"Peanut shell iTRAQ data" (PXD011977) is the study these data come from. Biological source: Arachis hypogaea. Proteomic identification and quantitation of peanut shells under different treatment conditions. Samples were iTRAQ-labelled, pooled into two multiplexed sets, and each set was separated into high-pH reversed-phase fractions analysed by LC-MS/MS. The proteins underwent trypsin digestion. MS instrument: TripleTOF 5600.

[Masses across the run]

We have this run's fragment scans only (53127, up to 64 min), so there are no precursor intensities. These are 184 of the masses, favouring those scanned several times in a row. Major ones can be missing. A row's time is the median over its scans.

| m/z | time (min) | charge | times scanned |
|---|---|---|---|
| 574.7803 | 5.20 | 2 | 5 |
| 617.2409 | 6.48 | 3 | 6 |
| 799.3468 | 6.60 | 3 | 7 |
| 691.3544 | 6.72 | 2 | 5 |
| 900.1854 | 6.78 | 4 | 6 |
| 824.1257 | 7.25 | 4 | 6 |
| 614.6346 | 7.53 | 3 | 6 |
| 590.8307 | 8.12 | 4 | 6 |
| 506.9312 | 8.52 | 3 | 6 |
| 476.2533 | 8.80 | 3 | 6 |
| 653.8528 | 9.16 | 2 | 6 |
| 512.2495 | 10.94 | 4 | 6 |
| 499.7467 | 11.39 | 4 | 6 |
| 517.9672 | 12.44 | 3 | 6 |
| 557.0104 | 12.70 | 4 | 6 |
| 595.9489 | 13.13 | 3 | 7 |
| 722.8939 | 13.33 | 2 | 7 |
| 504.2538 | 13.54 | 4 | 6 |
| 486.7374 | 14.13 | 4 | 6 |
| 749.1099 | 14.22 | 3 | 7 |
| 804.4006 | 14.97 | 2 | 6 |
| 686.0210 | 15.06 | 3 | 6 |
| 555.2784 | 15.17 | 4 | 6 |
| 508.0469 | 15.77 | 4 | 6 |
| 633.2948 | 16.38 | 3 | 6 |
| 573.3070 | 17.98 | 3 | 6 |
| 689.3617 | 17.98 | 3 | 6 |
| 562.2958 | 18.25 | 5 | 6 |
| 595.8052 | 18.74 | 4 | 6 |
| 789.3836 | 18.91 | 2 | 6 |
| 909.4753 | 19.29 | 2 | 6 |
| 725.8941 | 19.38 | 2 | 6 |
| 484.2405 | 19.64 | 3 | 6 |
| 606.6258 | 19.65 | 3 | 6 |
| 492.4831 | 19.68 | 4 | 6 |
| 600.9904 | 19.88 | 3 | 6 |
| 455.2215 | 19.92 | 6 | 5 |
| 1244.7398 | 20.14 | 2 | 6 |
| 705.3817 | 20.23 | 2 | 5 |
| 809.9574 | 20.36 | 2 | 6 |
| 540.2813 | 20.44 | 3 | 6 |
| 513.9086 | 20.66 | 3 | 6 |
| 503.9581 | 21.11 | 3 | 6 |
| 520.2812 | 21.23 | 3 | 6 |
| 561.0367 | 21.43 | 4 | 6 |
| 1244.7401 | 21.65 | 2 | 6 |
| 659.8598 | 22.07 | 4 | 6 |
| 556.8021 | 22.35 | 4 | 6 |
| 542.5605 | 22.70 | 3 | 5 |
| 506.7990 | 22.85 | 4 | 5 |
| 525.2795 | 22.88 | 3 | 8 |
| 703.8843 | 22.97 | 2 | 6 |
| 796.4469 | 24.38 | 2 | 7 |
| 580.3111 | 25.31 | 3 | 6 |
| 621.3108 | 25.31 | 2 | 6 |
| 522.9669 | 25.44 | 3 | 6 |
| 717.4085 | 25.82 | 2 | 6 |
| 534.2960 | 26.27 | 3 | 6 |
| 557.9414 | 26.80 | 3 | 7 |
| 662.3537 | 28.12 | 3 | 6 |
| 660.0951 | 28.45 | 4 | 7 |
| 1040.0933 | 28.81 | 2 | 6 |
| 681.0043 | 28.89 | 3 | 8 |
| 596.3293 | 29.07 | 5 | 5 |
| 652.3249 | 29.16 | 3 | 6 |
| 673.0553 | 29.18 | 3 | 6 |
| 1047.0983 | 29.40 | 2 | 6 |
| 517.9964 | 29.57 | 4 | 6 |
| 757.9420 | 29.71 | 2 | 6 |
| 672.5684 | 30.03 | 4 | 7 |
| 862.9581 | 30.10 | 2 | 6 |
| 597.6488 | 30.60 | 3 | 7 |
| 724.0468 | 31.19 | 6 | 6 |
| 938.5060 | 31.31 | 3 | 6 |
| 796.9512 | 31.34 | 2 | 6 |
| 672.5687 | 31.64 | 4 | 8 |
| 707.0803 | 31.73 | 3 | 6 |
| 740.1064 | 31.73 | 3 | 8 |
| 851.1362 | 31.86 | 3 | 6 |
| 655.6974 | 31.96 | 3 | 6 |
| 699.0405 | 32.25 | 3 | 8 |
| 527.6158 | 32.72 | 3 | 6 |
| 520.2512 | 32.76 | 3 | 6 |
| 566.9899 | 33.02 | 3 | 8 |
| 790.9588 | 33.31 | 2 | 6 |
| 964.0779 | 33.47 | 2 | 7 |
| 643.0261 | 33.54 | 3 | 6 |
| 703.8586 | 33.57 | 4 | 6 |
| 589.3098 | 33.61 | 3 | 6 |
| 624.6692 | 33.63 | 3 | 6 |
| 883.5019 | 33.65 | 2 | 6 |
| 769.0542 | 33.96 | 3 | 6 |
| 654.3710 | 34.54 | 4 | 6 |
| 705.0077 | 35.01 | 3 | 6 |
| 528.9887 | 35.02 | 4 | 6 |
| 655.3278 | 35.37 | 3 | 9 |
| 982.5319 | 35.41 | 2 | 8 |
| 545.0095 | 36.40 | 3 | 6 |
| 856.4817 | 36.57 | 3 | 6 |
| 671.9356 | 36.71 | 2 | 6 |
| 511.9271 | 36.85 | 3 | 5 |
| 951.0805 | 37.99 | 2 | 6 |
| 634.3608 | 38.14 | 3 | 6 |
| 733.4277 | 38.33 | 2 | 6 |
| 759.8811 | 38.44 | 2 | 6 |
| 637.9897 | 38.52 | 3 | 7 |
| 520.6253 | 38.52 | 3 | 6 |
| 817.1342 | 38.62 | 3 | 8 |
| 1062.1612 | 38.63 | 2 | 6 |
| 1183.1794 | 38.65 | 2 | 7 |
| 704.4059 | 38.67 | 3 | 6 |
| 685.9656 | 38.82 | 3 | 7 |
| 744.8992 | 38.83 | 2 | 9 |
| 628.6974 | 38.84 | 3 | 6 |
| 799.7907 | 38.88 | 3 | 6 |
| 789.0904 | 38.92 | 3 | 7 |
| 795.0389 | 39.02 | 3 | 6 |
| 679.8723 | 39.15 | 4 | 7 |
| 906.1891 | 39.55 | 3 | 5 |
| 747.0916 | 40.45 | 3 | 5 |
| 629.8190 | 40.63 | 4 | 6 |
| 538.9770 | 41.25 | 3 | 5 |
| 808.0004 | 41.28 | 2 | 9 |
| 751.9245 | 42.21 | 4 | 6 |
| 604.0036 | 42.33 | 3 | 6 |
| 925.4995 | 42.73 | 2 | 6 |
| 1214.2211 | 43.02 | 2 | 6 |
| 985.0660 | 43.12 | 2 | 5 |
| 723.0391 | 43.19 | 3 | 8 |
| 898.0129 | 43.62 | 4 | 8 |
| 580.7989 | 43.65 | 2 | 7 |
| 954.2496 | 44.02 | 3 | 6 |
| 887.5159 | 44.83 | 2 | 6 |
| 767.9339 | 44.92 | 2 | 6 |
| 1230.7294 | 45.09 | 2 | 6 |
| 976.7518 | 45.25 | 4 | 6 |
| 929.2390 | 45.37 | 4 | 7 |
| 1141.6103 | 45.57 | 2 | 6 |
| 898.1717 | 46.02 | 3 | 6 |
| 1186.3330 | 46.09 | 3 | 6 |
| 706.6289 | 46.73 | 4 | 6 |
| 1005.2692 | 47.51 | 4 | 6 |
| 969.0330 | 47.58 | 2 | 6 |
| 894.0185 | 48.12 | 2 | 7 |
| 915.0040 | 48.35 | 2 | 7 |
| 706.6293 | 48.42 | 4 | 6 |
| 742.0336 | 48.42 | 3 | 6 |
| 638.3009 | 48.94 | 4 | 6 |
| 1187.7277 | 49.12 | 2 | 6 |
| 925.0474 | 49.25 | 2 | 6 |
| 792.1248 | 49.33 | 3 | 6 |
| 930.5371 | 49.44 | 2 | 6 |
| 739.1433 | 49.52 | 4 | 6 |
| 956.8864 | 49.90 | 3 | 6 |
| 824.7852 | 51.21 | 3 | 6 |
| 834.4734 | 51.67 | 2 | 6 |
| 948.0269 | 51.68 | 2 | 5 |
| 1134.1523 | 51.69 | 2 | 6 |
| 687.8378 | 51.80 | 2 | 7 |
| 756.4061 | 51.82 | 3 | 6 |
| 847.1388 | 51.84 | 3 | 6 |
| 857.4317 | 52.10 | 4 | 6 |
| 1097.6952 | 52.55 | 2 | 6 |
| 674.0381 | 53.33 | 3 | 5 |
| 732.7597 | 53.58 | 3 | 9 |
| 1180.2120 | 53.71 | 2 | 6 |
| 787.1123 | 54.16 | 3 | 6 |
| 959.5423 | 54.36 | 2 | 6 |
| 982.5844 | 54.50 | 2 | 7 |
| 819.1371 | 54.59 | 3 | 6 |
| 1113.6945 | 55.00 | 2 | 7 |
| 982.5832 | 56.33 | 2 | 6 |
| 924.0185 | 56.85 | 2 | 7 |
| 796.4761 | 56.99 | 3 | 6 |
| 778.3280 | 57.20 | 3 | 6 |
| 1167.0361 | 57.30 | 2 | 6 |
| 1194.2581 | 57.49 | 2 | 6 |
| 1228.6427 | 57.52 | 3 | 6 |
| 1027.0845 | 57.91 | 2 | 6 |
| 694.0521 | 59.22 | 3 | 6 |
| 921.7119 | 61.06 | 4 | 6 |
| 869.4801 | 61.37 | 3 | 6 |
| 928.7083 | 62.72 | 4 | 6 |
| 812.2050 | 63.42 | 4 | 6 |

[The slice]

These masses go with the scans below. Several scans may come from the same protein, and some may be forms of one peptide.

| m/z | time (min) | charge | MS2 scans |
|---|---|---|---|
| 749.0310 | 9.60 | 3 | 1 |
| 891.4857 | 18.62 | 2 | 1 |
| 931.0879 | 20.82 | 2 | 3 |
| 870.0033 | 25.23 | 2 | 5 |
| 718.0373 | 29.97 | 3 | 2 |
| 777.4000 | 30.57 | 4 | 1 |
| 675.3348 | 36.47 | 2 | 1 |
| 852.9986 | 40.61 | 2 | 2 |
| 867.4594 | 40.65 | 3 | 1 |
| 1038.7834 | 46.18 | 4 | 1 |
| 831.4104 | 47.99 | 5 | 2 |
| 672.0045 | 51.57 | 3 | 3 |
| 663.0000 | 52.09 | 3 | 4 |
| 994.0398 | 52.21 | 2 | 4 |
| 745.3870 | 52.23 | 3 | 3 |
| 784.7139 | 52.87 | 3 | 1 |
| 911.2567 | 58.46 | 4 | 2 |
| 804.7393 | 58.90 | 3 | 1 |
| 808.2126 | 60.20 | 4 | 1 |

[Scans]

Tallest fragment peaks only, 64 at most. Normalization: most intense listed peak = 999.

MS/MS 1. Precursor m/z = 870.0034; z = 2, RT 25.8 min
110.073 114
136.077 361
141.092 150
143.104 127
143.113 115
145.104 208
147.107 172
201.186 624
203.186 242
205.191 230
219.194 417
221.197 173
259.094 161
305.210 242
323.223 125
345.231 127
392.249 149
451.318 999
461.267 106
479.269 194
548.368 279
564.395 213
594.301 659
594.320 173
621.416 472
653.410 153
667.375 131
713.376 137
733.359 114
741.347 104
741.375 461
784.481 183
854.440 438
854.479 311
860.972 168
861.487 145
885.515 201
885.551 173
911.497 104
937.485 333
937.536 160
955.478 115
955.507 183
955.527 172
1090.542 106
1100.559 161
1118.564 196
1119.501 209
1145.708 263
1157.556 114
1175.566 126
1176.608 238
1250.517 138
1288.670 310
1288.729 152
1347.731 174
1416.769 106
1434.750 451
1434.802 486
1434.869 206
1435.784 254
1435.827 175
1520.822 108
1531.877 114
Plausible peptides:
* [iTRAQ8plex]-SSDFLTYGIK[iTRAQ8plex] (confident)
Protein: Lipoxygenase (DS421_19g647410, A0A6B9V5K7)
Fragment ions: imm Y = 136.077; tag ion = 305.210; b1 = 392.249; y1 = 451.318; b2-18 = 461.267; b2 = 479.269; y2 = 564.395; b3 = 594.301; y3 = 621.416; a4 = 713.376; b4 = 741.375; y4 = 784.481; b5 = 854.440; precursor-17^2 = 861.487; y5 = 885.551; b6-18 = 937.485; b6 = 955.507; b7-18 = 1100.559; b7 = 1118.564; y7 = 1145.708; b8-18 = 1157.556; b8 = 1175.566; b9 = 1288.670; y9 = 1347.731

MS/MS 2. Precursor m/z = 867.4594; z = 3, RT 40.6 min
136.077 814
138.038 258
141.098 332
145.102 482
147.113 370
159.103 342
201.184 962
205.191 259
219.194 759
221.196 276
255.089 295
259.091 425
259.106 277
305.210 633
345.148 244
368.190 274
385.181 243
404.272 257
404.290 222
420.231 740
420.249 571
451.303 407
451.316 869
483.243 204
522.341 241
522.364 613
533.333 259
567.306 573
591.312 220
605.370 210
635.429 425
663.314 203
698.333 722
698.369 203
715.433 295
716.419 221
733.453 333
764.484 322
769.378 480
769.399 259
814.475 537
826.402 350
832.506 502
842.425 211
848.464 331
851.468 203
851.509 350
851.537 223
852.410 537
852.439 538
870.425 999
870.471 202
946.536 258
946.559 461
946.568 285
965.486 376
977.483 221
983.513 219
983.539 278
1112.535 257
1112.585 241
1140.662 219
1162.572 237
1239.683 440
Plausible peptides:
* [iTRAQ8plex]-DFMATIESSSTFQSEIAK[iTRAQ8plex] (confident)
Protein: Serine hydroxymethyltransferase (Ahy_B03g062877, A0A444ZVK8)
Fragment ions: tag ion = 305.210; y1 = 451.316; y2 = 522.364; b2 = 567.306; y3 = 635.429; y4 = 764.484; b4 = 769.378; y5 = 851.509; b5-18 = 852.410; b5 = 870.425; b6 = 983.513

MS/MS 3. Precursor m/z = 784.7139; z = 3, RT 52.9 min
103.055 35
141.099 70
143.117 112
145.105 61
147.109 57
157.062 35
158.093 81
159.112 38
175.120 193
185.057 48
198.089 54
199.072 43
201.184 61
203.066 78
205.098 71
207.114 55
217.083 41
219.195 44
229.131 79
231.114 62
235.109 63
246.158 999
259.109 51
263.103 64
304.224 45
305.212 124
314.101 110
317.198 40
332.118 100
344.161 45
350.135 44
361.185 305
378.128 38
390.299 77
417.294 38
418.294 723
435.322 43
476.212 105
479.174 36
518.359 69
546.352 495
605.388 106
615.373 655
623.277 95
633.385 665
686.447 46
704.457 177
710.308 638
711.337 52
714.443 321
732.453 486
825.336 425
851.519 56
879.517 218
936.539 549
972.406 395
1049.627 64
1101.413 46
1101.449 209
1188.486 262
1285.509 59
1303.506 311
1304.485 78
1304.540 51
Plausible peptides:
* [iTRAQ8plex]-LQSVFGLN[Deamidated]SEFDSFDDAR (probable)
* [iTRAQ8plex]-LQSVFGLNSEFDSFDDAR via the M+1 peak (unlikely)
Either deamidation, or the instrument picked a heavier isotope.
Protein: Lipoxygenase (DS421_19g647410, A0A6B9V5K7)
Fragment ions, assuming the first: y1-17 = 158.093; y1 = 175.120; internal N[Deamidated]S-18 = 185.057; internal SE-18 = 199.072; internal N[Deamidated]S = 203.066; internal FG = 205.098; internal SF-28 = 207.114; internal SE = 217.083; y2-17 = 229.131; internal SF = 235.109; y2 = 246.158; internal FD = 263.103; tag ion = 305.212; y3-17 = 344.161; internal FDS = 350.135; y3 = 361.185; internal FDD = 378.128; a1 = 390.299; b1 = 418.294; y4 = 476.212; internal N[Deamidated]SEF = 479.174; a2 = 518.359; b2 = 546.352; a3 = 605.388; b3-18 = 615.373; y5 = 623.277; b3 = 633.385; a4 = 704.457; y6 = 710.308; b4-18 = 714.443; b4 = 732.453; y7 = 825.336; b5 = 879.517; b6 = 936.539; y8 = 972.406; b7 = 1049.627; y9 = 1101.449; y10 = 1188.486; y11-18 = 1285.509; y11 = 1303.506

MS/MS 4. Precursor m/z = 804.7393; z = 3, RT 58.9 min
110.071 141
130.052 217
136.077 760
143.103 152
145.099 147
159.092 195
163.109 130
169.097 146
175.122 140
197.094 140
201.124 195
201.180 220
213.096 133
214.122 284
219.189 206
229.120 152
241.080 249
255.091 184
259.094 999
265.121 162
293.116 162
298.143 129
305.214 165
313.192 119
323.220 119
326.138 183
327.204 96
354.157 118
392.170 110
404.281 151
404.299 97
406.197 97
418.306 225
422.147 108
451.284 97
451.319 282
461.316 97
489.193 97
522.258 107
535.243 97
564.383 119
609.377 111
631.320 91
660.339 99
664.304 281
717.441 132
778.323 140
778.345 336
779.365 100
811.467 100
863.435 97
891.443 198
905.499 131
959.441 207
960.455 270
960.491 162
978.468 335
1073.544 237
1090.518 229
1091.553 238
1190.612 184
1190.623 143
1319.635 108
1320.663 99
Plausible peptides:
* [iTRAQ8plex]-EDN[Deamidated]NLSLVEYELVNVVEE (likely)
Protein: Single-stranded DNA binding protein Ssb-like OB fold domain-containing protein (Ahy_A03g015201, A0A445DZZ3), if the peptide is right
Fragment ions: y1-18 = 130.052; imm Y = 136.077; y2-18 = 259.094; tag ion = 305.214; internal LVN = 327.204; internal YEL = 406.197; internal EYEL = 535.243; b3 = 664.304; b4 = 778.345; b5 = 891.443; b6-18 = 960.455; b6 = 978.468; b7-18 = 1073.544; b7 = 1091.553; b8 = 1190.623

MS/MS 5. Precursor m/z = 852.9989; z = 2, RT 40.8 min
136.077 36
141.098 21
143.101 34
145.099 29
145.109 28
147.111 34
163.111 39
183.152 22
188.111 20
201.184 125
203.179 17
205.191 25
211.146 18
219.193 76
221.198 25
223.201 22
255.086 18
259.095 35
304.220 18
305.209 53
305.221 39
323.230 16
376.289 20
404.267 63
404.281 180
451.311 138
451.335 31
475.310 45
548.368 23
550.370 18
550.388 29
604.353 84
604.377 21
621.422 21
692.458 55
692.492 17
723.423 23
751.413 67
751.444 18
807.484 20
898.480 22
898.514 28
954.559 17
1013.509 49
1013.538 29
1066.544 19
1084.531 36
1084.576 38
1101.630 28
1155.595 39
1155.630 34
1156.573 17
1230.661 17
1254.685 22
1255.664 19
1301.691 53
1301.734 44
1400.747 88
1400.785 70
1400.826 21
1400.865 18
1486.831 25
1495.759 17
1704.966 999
Plausible peptides:
* [iTRAQ8plex]-VAEFFDAAVK[iTRAQ8plex] (confident)
Protein: Serine hydroxymethyltransferase (Ahy_B03g062877, A0A444ZVK8)
Fragment ions: a1 = 376.289; b1 = 404.281; y1 = 451.311; b2 = 475.310; y2 = 550.388; b3 = 604.353; y3 = 621.422; y4 = 692.458; b4 = 751.444; y5 = 807.484; b5 = 898.514; y6 = 954.559; b6 = 1013.538; b7-18 = 1066.544; b7 = 1084.576; y7 = 1101.630; b8 = 1155.595; y8 = 1230.661; b9 = 1254.685; y9 = 1301.691; precursor = 1704.966

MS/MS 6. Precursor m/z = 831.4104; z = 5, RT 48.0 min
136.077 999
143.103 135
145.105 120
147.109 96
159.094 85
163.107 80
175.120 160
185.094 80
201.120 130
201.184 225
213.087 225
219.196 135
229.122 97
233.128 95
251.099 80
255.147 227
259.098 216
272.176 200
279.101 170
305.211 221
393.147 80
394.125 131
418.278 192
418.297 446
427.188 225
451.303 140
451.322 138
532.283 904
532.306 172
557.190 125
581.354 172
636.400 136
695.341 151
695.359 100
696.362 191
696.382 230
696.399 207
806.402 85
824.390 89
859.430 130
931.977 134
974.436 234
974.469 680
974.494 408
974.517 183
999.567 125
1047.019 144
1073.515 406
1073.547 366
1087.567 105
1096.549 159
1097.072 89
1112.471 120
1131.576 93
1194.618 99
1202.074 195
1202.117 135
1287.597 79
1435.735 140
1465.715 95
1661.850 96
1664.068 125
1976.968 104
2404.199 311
Plausible peptides:
* [iTRAQ8plex]-IYDYDVYNDLGNPDVDN[Deamidated]SLARPILGGSSEYPYPR (likely)
Protein: Lipoxygenase (DS421_19g647410, A0A6B9V5K7), if the peptide is right
Fragment ions: imm Y = 136.077; y1 = 175.120; internal PD = 213.087; y2-17 = 255.147; y2 = 272.176; tag ion = 305.211; internal DYD = 394.125; b1 = 418.297; y4 = 532.283; internal YDYD = 557.190; b2 = 581.354; y5 = 695.359; b3 = 696.382; y6 = 824.390; y17^2 = 931.977; b5 = 974.469; y19^2 = 1047.019; b6 = 1073.547; y20-18^2 = 1087.567; y20^2 = 1096.549; y13 = 1435.735; y22 = 2404.199

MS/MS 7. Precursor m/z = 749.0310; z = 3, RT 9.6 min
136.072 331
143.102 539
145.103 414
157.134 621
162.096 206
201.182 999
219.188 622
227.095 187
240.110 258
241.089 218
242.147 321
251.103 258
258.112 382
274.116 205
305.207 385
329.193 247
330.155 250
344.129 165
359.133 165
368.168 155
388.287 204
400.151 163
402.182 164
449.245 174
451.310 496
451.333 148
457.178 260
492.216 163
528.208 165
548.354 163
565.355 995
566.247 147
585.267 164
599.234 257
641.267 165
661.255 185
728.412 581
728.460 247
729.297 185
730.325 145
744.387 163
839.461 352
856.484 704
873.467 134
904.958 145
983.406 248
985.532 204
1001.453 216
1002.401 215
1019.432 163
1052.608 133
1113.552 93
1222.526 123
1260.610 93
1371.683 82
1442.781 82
Plausible peptides:
* AIGSGSEGADSSLQEQYNK[iTRAQ8plex] (probable)
Protein: Proteasome alpha-type subunits domain-containing protein (Ahy_B09g099764, A0A444XVQ8)
Fragment ions: imm Y = 136.072; a2 = 157.134; b3 = 242.147; tag ion = 305.207; y1 = 451.310; y2 = 565.355; y3 = 728.412; b9 = 730.325; y4-17 = 839.461; y4 = 856.484; y5 = 985.532; b12 = 1019.432; y6 = 1113.552

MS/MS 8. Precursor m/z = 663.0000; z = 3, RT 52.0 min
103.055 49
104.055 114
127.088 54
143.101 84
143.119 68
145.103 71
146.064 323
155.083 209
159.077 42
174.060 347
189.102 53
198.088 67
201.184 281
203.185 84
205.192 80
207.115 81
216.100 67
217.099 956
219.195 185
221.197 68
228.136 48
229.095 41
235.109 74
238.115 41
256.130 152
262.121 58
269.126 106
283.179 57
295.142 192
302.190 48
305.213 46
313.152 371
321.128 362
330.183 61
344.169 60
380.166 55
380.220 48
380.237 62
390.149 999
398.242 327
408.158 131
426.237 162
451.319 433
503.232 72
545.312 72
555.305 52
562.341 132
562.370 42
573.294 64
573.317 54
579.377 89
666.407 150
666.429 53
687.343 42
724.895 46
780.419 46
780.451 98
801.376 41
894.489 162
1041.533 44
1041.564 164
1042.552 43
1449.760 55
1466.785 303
Plausible peptides:
* [Acetyl]-MFSIPGTGIFNNSQK[iTRAQ8plex] (confident)
Protein: Lipoxygenase (DS421_19g647410, A0A6B9V5K7)
Fragment ions: imm M = 104.055; internal PG-28 = 127.088; a1 = 146.064; internal PG = 155.083; internal GT = 159.077; b1 = 174.060; internal FS-28 = 207.115; internal FS-18 = 217.099; internal NN = 229.095; internal FS = 235.109; internal PGT = 256.130; internal FN = 262.121; tag ion = 305.213; internal PGTG = 313.152; b2 = 321.128; a3 = 380.166; b3-18 = 390.149; b3 = 408.158; internal PGTGI = 426.237; y1 = 451.319; b4-18 = 503.232; y2-17 = 562.341; y2 = 579.377; y3 = 666.407; y11-18^2 = 724.895; y4 = 780.451; y5 = 894.489; y6 = 1041.564; y11-17 = 1449.760; y11 = 1466.785

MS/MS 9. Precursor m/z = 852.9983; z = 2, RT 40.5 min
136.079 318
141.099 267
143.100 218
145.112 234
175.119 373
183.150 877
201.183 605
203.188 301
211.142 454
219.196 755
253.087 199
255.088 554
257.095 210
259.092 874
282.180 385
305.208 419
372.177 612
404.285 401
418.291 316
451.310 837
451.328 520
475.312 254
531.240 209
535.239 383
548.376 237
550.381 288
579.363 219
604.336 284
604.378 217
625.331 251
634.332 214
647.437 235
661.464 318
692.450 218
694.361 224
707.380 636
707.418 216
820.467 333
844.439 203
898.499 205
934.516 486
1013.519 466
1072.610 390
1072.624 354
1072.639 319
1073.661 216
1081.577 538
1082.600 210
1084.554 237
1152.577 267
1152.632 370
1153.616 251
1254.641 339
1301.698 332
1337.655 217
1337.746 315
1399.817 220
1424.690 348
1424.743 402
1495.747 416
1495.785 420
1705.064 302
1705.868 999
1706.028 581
Same precursor as scan 5 and at about the same time. The peaks in common include scan 5's b2, b5, b6, b7, y1, y2, y4 and y9.
Plausible peptides:
* [iTRAQ8plex]-VAEFFDAAVK[iTRAQ8plex] (probable)
Protein: Serine hydroxymethyltransferase (Ahy_B03g062877, A0A444ZVK8)
Fragment ions: tag ion = 305.208; b1 = 404.285; y1 = 451.310; b2 = 475.312; y2 = 550.381; y4 = 692.450; b5 = 898.499; b6 = 1013.519; b7 = 1084.554; b9 = 1254.641; y9 = 1301.698

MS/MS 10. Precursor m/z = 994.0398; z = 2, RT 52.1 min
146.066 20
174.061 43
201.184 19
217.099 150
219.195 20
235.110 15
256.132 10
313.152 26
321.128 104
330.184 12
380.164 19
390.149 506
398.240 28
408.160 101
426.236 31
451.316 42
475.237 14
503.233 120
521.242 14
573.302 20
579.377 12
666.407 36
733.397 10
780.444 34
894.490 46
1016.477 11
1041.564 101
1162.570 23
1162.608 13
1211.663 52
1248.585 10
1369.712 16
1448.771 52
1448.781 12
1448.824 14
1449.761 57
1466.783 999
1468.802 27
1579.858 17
The same neutral mass as scan 8, in a different charge state and at about the same time. The peaks in common include scan 8's b3, y1, y2, y3, y4, y5, y6 and y11.
Plausible peptides:
* [Acetyl]-MFSIPGTGIFNNSQK[iTRAQ8plex] (confident)
Protein: Lipoxygenase (DS421_19g647410, A0A6B9V5K7)
Fragment ions: a1 = 146.066; b1 = 174.061; internal PGTG = 313.152; b2 = 321.128; a3 = 380.164; b3-18 = 390.149; b3 = 408.160; internal PGTGI = 426.236; y1 = 451.316; b4-18 = 503.233; b4 = 521.242; internal PGTGIF = 573.302; y2 = 579.377; y3 = 666.407; y4 = 780.444; y5 = 894.490; y6 = 1041.564; y8 = 1211.663; y10 = 1369.712; y11-18 = 1448.781; y11-17 = 1449.761; y11 = 1466.783; y12 = 1579.858

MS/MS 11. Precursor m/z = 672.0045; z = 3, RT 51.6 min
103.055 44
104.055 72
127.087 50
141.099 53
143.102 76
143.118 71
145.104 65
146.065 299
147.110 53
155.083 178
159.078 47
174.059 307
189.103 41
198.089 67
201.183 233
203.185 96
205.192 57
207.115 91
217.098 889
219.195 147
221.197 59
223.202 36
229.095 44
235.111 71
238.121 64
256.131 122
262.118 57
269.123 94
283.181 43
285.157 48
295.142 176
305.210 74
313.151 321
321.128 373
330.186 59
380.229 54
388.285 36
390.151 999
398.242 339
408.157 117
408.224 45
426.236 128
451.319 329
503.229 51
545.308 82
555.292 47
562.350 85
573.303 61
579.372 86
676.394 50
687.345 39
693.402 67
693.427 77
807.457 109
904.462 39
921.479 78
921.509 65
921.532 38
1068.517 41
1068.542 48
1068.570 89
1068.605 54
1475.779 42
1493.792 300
Plausible peptides:
* [Acetyl]-MFSIPGTGIFNNNQK[iTRAQ8plex] (confident)
Protein: a variant or close relative of Lipoxygenase (DS421_19g647410, A0A6B9V5K7)
Fragment ions: imm M = 104.055; a1 = 146.065; b1 = 174.059; internal NN = 229.095; internal PGT = 256.131; internal FN = 262.118; tag ion = 305.210; internal PGTG = 313.151; b2 = 321.128; b3-18 = 390.151; b3 = 408.157; internal PGTGI = 426.236; y1 = 451.319; b4-18 = 503.229; y2-17 = 562.350; internal PGTGIF = 573.303; y2 = 579.372; y3-17 = 676.394; y3 = 693.427; y4 = 807.457; y5-17 = 904.462; y5 = 921.509; y6 = 1068.570; y11-18 = 1475.779; y11 = 1493.792

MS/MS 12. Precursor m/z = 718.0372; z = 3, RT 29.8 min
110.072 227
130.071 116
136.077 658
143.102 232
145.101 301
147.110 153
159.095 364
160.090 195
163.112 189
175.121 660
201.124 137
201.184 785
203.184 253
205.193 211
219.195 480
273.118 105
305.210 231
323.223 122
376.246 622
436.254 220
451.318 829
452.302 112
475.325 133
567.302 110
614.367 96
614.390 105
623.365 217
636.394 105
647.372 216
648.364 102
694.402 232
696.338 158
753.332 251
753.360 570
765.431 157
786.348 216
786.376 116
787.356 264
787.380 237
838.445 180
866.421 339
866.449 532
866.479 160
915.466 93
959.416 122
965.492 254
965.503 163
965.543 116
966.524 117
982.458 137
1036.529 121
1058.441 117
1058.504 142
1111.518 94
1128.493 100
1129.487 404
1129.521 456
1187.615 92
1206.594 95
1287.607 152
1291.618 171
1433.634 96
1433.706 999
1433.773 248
Plausible peptides:
* [iTRAQ8plex]-MMEGIVATSYAAGDK[iTRAQ8plex] (confident)
Protein: H/ACA ribonucleoprotein complex subunit (Ahy_A06g029261, A0A445CT06)
Fragment ions: imm Y = 136.077; tag ion = 305.210; b1 = 436.254; y1 = 451.318; b2 = 567.302; y3 = 623.365; y4 = 694.402; b3 = 696.338; b4 = 753.360; y5 = 765.431; a5 = 838.445; b5 = 866.449; b6 = 965.503; b7 = 1036.529; y9 = 1187.615; b9-18 = 1206.594

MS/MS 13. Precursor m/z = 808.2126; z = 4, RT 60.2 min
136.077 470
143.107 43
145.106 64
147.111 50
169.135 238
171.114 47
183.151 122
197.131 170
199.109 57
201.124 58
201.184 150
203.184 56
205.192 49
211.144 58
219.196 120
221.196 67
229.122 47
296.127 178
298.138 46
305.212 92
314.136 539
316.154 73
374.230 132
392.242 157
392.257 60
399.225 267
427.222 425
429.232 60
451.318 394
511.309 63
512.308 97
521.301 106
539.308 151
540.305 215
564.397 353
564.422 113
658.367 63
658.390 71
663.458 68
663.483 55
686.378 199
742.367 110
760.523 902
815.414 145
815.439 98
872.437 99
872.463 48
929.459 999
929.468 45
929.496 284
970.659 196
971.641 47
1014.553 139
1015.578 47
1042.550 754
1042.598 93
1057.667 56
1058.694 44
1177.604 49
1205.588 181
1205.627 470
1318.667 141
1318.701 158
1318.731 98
Plausible peptides:
* [iTRAQ8plex]-SFFEGGIYLPTDIISDISPLPVLK[iTRAQ8plex] (confident)
Protein: a variant or close relative of Lipoxygenase (DS421_19g647410, A0A6B9V5K7)
Fragment ions: imm Y = 136.077; internal GI = 171.114; internal LP-28 = 183.151; internal PT = 199.109; internal IS = 201.124; internal LP = 211.144; tag ion = 305.212; internal PTD = 314.136; b1 = 392.242; internal DIIS = 429.232; y1 = 451.318; a2 = 511.309; b2-18 = 521.301; b2 = 539.308; internal PTDII = 540.305; y2 = 564.397; a3 = 658.390; y3 = 663.483; b3 = 686.378; y4 = 760.523; b4 = 815.414; b5 = 872.437; b6 = 929.468; y6 = 970.659; a7 = 1014.553; b7 = 1042.550; b8 = 1205.627; b9 = 1318.701

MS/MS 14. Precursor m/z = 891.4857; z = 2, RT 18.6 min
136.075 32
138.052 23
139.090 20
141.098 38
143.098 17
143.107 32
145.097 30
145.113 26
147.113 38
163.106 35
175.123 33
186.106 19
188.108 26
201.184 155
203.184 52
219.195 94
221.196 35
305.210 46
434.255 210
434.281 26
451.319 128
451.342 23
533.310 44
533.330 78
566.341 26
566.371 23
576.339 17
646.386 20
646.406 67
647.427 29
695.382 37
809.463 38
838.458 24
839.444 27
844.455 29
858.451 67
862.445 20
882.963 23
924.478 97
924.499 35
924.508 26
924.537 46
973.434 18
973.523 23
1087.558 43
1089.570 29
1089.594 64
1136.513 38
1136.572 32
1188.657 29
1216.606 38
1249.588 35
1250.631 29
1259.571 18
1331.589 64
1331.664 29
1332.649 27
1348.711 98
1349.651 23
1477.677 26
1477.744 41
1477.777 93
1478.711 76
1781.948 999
Plausible peptides:
* [iTRAQ8plex]-EVLYDYEDK[iTRAQ8plex] (confident)
Protein: a variant or close relative of Serine hydroxymethyltransferase (Ahy_B03g062877, A0A444ZVK8)
Fragment ions: imm Y = 136.075; tag ion = 305.210; b1 = 434.255; y1 = 451.319; b2 = 533.330; y2 = 566.341; b3 = 646.406; y3 = 695.382; b4 = 809.463; y4 = 858.451; precursor-17^2 = 882.963; b5 = 924.499; b6 = 1087.558; b7 = 1216.606; y8-17 = 1331.664; y8 = 1348.711; precursor = 1781.948

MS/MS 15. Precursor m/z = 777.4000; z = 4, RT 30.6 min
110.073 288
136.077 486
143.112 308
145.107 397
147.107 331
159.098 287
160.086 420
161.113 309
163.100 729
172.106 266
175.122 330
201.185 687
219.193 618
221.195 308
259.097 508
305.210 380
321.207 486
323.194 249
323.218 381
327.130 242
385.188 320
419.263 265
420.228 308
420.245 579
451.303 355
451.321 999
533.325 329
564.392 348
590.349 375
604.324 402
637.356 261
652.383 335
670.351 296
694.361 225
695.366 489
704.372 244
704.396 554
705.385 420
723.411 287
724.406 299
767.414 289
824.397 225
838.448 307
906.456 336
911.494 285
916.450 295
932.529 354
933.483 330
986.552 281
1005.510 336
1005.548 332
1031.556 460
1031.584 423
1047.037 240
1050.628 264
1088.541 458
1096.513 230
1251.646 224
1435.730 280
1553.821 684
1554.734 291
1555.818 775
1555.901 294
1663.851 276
Plausible peptides:
* [iTRAQ8plex]-DLGNPDVDNSLARPILGGSSEYPYPR (probable)
Protein: Lipoxygenase (DS421_19g647410, A0A6B9V5K7)
Fragment ions: imm Y = 136.077; y1 = 175.122; b1 = 420.245; b2 = 533.325; b3 = 590.349; y5 = 695.366; b4 = 704.396; y6 = 824.397; b6 = 916.450; y13 = 1435.730

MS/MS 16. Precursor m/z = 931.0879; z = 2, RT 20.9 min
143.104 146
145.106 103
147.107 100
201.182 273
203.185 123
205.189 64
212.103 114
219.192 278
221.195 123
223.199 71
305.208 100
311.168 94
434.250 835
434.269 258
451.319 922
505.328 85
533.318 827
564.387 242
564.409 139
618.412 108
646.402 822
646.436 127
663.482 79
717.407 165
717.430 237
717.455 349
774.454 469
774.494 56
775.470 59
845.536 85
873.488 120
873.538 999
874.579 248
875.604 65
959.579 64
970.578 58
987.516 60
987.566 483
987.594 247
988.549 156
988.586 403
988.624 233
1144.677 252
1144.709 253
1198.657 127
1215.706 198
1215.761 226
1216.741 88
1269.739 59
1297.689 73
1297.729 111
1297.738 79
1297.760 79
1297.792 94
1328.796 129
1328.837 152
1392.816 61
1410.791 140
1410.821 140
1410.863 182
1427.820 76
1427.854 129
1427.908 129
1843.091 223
Plausible peptides:
* [iTRAQ8plex]-EVIAGVNPNVIK[iTRAQ8plex] (confident)
Protein: Lipoxygenase (DS421_19g647410, A0A6B9V5K7)
Fragment ions: internal NP = 212.103; b1 = 434.250; y1 = 451.319; a2 = 505.328; b2 = 533.318; y2 = 564.409; a3 = 618.412; b3 = 646.402; y3-17 = 646.436; y3 = 663.482; b4 = 717.455; b5 = 774.454; a6 = 845.536; b6 = 873.538; y5 = 874.579; a7 = 959.579; b7 = 987.566; y6 = 988.624; y8 = 1144.709; b9 = 1198.657; b10 = 1297.738; y10 = 1328.837; b11-18 = 1392.816; b11 = 1410.821; y11-17 = 1410.863; y11 = 1427.908

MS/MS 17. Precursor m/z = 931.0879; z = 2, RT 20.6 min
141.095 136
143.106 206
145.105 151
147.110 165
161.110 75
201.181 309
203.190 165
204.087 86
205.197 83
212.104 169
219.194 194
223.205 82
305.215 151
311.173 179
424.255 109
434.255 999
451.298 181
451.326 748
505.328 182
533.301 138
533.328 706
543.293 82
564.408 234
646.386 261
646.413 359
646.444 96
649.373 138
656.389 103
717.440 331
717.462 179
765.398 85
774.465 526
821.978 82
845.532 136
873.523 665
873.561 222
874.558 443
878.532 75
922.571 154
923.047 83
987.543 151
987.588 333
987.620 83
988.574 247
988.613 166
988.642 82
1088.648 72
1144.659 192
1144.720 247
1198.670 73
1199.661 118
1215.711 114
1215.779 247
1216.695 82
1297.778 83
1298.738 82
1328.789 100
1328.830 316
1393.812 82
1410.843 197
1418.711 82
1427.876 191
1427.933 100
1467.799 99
Same precursor as scan 16 and at about the same time. Shared peaks include that scan's b7, b9, b11, y1, y2, y6, y8 and y10.
Plausible peptides:
* [iTRAQ8plex]-EVIAGVNPNVIK[iTRAQ8plex] (confident)
Protein: Lipoxygenase (DS421_19g647410, A0A6B9V5K7)
Fragment ions: internal NP = 212.104; tag ion = 305.215; internal VNP = 311.173; internal PNVI = 424.255; b1 = 434.255; y1 = 451.326; a2 = 505.328; b2 = 533.328; y2 = 564.408; b3 = 646.413; y3-17 = 646.444; y10-17^2 = 656.389; b4 = 717.440; b5 = 774.465; b6 = 873.523; y5 = 874.558; precursor-17^2 = 922.571; b7 = 987.588; y6 = 988.613; y8 = 1144.720; b9 = 1198.670; y10 = 1328.830; b11-17 = 1393.812; b11 = 1410.843; y11 = 1427.876

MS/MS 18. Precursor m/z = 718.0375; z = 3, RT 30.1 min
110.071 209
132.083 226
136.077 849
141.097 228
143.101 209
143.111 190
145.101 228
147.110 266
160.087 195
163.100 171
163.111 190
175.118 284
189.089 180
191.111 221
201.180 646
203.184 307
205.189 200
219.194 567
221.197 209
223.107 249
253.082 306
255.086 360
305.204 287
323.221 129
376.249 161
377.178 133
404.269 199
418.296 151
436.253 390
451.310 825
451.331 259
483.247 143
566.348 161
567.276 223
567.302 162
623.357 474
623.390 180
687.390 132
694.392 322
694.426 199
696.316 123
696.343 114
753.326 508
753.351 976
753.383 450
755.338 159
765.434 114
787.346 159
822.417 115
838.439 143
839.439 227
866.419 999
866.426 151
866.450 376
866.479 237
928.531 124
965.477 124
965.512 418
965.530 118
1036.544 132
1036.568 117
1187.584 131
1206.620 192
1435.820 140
The same precursor as scan 12 and at about the same time. The peaks in common include scan 12's b4, b5, b6, b7, y1, y3, y4 and y5.
Plausible peptides:
* [iTRAQ8plex]-MMEGIVATSYAAGDK[iTRAQ8plex] (confident)
Protein: H/ACA ribonucleoprotein complex subunit (Ahy_A06g029261, A0A445CT06)
Fragment ions: imm Y = 136.077; b1 = 436.253; y1 = 451.310; y2 = 566.348; b2 = 567.302; y3 = 623.357; y4 = 694.392; b3 = 696.343; b4 = 753.351; y5 = 765.434; b5 = 866.450; b6 = 965.512; b7 = 1036.544; b9-18 = 1206.620

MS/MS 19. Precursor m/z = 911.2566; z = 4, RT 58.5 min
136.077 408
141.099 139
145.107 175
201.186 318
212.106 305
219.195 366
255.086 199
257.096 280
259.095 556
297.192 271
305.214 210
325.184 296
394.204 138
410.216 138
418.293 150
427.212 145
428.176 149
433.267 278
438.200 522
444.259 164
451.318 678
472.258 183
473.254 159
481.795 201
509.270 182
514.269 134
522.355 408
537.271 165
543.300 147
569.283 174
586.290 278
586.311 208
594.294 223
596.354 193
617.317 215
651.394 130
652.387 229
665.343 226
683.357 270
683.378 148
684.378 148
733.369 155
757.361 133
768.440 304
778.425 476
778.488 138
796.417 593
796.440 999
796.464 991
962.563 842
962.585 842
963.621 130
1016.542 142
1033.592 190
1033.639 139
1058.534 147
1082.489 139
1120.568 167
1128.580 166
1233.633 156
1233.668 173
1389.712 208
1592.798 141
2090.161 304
Plausible peptides:
* [iTRAQ8plex]-QYSLPPNEVGYPGGIFNPLNFAPTLEAK[iTRAQ8plex] (probable)
Protein: Chlorophyll a-b binding protein, chloroplastic (Ahy_B03g068862, A0A445AB35)
Fragment ions: imm Y = 136.077; tag ion = 305.214; internal NPL = 325.184; b1 = 433.267; internal PPNE = 438.200; y1 = 451.318; y6^2 = 481.795; y2 = 522.355; y3 = 651.394; b3-18 = 665.343; b3 = 683.357; b4-18 = 778.425; b4 = 796.440; y6 = 962.585; y7 = 1033.639; b8 = 1233.633; b10 = 1389.712; y17 = 2090.161

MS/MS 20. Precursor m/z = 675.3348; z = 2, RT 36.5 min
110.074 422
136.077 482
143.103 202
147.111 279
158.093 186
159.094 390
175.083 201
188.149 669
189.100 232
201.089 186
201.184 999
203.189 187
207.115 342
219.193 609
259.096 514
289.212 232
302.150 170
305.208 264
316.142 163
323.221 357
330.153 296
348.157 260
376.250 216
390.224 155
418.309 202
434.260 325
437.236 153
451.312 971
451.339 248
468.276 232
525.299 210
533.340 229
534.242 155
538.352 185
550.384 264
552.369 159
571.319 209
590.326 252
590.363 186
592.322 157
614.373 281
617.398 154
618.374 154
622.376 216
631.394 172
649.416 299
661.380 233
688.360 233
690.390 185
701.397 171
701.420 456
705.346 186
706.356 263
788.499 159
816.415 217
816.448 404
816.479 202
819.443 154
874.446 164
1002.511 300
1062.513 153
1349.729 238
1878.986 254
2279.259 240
Plausible peptides:
* [Acetyl]-ASFWDSYK[iTRAQ8plex] (confident)
Protein: Succinate dehydrogenase subunit 6, mitochondrial (Ahy_B04g070785, A0A444ZJ86)
Fragment ions: imm Y = 136.077; imm W = 159.094; b2 = 201.089; b3-18 = 330.153; b3 = 348.157; y1 = 451.312; b4 = 534.242; y2 = 614.373; y3 = 701.420; y4 = 816.448; y5 = 1002.511

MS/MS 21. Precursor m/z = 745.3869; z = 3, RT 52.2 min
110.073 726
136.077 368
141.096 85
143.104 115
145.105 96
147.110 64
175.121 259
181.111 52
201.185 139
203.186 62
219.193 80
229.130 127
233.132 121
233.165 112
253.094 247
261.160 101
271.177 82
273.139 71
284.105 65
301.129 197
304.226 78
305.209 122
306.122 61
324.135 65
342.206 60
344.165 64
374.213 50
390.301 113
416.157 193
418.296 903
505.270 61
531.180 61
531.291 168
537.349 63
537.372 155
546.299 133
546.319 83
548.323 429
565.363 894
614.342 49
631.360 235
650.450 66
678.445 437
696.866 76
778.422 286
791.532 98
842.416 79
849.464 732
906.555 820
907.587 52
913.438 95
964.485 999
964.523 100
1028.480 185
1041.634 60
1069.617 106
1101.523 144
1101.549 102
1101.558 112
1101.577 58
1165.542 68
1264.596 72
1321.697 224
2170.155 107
Plausible peptides:
* [iTRAQ8plex]-LFILDYHDAFM[Oxidation]PYLR (confident)
Protein: Lipoxygenase (DS421_19g647410, A0A6B9V5K7)
Fragment ions: imm H = 110.073; imm Y = 136.077; y1 = 175.121; internal FI-28 = 233.165; internal FI = 261.160; y2-17 = 271.177; internal YH = 301.129; tag ion = 305.209; a1 = 390.301; internal DYH = 416.157; b1 = 418.296; internal DYHD = 531.180; y4-17 = 531.291; a2 = 537.372; y4 = 548.323; b2 = 565.363; a3 = 650.450; b3 = 678.445; b9^2 = 696.866; y6-64 = 778.422; b4 = 791.532; y6 = 842.416; b5 = 906.555; y8-64 = 964.485; y8 = 1028.480; b6 = 1069.617; y9-64 = 1101.549; y9 = 1165.542; y10-64 = 1264.596; b8 = 1321.697

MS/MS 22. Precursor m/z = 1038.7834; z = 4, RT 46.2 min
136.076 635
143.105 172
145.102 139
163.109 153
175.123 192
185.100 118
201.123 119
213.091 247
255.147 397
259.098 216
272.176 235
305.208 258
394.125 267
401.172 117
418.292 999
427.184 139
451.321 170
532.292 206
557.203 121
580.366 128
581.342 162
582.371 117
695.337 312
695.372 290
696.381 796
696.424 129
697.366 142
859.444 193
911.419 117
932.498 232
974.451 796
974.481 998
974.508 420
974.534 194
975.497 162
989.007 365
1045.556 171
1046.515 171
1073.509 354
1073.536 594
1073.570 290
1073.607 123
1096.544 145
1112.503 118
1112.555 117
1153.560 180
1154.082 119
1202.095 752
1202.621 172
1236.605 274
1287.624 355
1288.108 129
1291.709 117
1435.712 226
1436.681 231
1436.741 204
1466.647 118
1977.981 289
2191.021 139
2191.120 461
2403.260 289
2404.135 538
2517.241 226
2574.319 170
Plausible peptides:
* [iTRAQ8plex]-IYDYDVYNDLGNPDVDNSLARPILGGSSEYPYPR (confident)
Protein: Lipoxygenase (DS421_19g647410, A0A6B9V5K7)
Fragment ions: imm Y = 136.076; internal SL = 201.123; y2-17 = 255.147; y2 = 272.176; tag ion = 305.208; internal DYD = 394.125; b1 = 418.292; y4 = 532.292; y5 = 695.337; b3 = 696.381; b4 = 859.444; y7 = 911.419; b5 = 974.481; y18^2 = 989.007; y19^2 = 1046.515; b6 = 1073.536; y10 = 1112.503; y21^2 = 1153.560; y22^2 = 1202.095; b7 = 1236.605; y24^2 = 1287.624; y13 = 1435.712; y20 = 2191.120; y23 = 2517.241

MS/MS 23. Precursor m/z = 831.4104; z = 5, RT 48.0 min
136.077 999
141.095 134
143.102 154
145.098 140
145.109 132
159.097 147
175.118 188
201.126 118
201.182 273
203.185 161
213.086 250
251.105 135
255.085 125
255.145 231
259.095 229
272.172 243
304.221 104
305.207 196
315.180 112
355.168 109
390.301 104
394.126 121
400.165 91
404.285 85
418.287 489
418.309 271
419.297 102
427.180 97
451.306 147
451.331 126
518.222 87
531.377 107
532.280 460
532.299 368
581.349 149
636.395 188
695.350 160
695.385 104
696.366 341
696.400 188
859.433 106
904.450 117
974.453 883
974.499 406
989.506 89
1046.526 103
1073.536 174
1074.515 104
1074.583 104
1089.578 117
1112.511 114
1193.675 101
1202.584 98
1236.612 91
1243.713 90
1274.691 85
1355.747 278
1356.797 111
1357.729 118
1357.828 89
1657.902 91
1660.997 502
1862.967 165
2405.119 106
Against scan 22, the neutral mass is about 0.91 Da heavier. Shared peaks include scan 22's b6, b7, y2, y4, y5 and y10.
Plausible peptides:
* [iTRAQ8plex]-IYDYDVYNDLGNPDVDN[Deamidated]SLARPILGGSSEYPYPR (possible)
* [iTRAQ8plex]-IYDYDVYNDLGNPDVDNSLARPILGGSSEYPYPR via the M+1 peak (unlikely)
Either deamidation, or the instrument picked a heavier isotope.
Protein: Lipoxygenase (DS421_19g647410, A0A6B9V5K7), if the peptide is right
Fragment ions, assuming the first: imm Y = 136.077; y1 = 175.118; y2-17 = 255.145; y2 = 272.172; a1 = 390.301; internal DYD = 394.126; internal PDVD = 427.180; y4 = 532.280; b2 = 581.349; y5 = 695.350; b3 = 696.400; y18^2 = 989.506; b6 = 1073.536; y10 = 1112.511; y22^2 = 1202.584; b7 = 1236.612; y17 = 1862.967

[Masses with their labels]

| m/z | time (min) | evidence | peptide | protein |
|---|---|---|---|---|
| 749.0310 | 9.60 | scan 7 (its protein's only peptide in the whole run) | AIGSGSEGADSSLQEQYNK[iTRAQ8plex] | Proteasome alpha-type subunits domain-containing protein (A0A444XVQ8) (rests on one peptide) |
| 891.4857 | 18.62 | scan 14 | [iTRAQ8plex]-EVLYDYEDK[iTRAQ8plex] | a variant or close relative of Serine hydroxymethyltransferase (A0A444ZVK8) |
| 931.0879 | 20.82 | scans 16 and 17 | [iTRAQ8plex]-EVIAGVNPNVIK[iTRAQ8plex] | Lipoxygenase (A0A6B9V5K7) |
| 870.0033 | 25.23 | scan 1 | [iTRAQ8plex]-SSDFLTYGIK[iTRAQ8plex] | Lipoxygenase (A0A6B9V5K7) |
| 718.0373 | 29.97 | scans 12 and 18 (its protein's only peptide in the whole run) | [iTRAQ8plex]-MMEGIVATSYAAGDK[iTRAQ8plex] | H/ACA ribonucleoprotein complex subunit (A0A445CT06) (rests on one peptide) |
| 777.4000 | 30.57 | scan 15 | [iTRAQ8plex]-DLGNPDVDNSLARPILGGSSEYPYPR | Lipoxygenase (A0A6B9V5K7) |
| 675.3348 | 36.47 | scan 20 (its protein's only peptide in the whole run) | [Acetyl]-ASFWDSYK[iTRAQ8plex] | Succinate dehydrogenase subunit 6, mitochondrial (A0A444ZJ86) (rests on one peptide) |
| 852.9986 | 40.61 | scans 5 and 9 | [iTRAQ8plex]-VAEFFDAAVK[iTRAQ8plex] | Serine hydroxymethyltransferase (A0A444ZVK8) |
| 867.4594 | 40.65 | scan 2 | [iTRAQ8plex]-DFMATIESSSTFQSEIAK[iTRAQ8plex] | Serine hydroxymethyltransferase (A0A444ZVK8) |
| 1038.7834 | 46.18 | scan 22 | [iTRAQ8plex]-IYDYDVYNDLGNPDVDNSLARPILGGSSEYPYPR | Lipoxygenase (A0A6B9V5K7) |
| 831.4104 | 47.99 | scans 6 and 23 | [iTRAQ8plex]-IYDYDVYNDLGNPDVDN[Deamidated]SLARPILGGSSEYPYPR (uncertain) | Lipoxygenase (A0A6B9V5K7), if the peptide is right |
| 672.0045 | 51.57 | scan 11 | [Acetyl]-MFSIPGTGIFNNNQK[iTRAQ8plex] | a variant or close relative of Lipoxygenase (A0A6B9V5K7) |
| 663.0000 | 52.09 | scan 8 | [Acetyl]-MFSIPGTGIFNNSQK[iTRAQ8plex] | Lipoxygenase (A0A6B9V5K7) |
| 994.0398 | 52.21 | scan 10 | [Acetyl]-MFSIPGTGIFNNSQK[iTRAQ8plex] | Lipoxygenase (A0A6B9V5K7) |
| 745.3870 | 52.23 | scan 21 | [iTRAQ8plex]-LFILDYHDAFM[Oxidation]PYLR | Lipoxygenase (A0A6B9V5K7) |
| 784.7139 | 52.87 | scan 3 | [iTRAQ8plex]-LQSVFGLN[Deamidated]SEFDSFDDAR | Lipoxygenase (A0A6B9V5K7) |
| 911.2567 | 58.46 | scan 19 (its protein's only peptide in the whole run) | [iTRAQ8plex]-QYSLPPNEVGYPGGIFNPLNFAPTLEAK[iTRAQ8plex] | Chlorophyll a-b binding protein, chloroplastic (A0A445AB35) (rests on one peptide) |
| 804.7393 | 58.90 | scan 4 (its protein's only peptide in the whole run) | [iTRAQ8plex]-EDN[Deamidated]NLSLVEYELVNVVEE (uncertain) | Single-stranded DNA binding protein Ssb-like OB fold domain-containing protein (A0A445DZZ3), if the peptide is right (rests on one peptide) |
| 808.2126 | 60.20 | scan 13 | [iTRAQ8plex]-SFFEGGIYLPTDIISDISPLPVLK[iTRAQ8plex] | a variant or close relative of Lipoxygenase (A0A6B9V5K7) |

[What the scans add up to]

- Scans 1, 3, 8, 10, 11, 13, 15, 16, 17, 21 and 22: 9 peptides of Lipoxygenase (DS421_19g647410, A0A6B9V5K7) or of its close relatives. Scans 6 and 23 may belong here too.
- Scans 2, 5, 9 and 14: 3 peptides of Serine hydroxymethyltransferase (Ahy_B03g062877, A0A444ZVK8) or of its close relatives.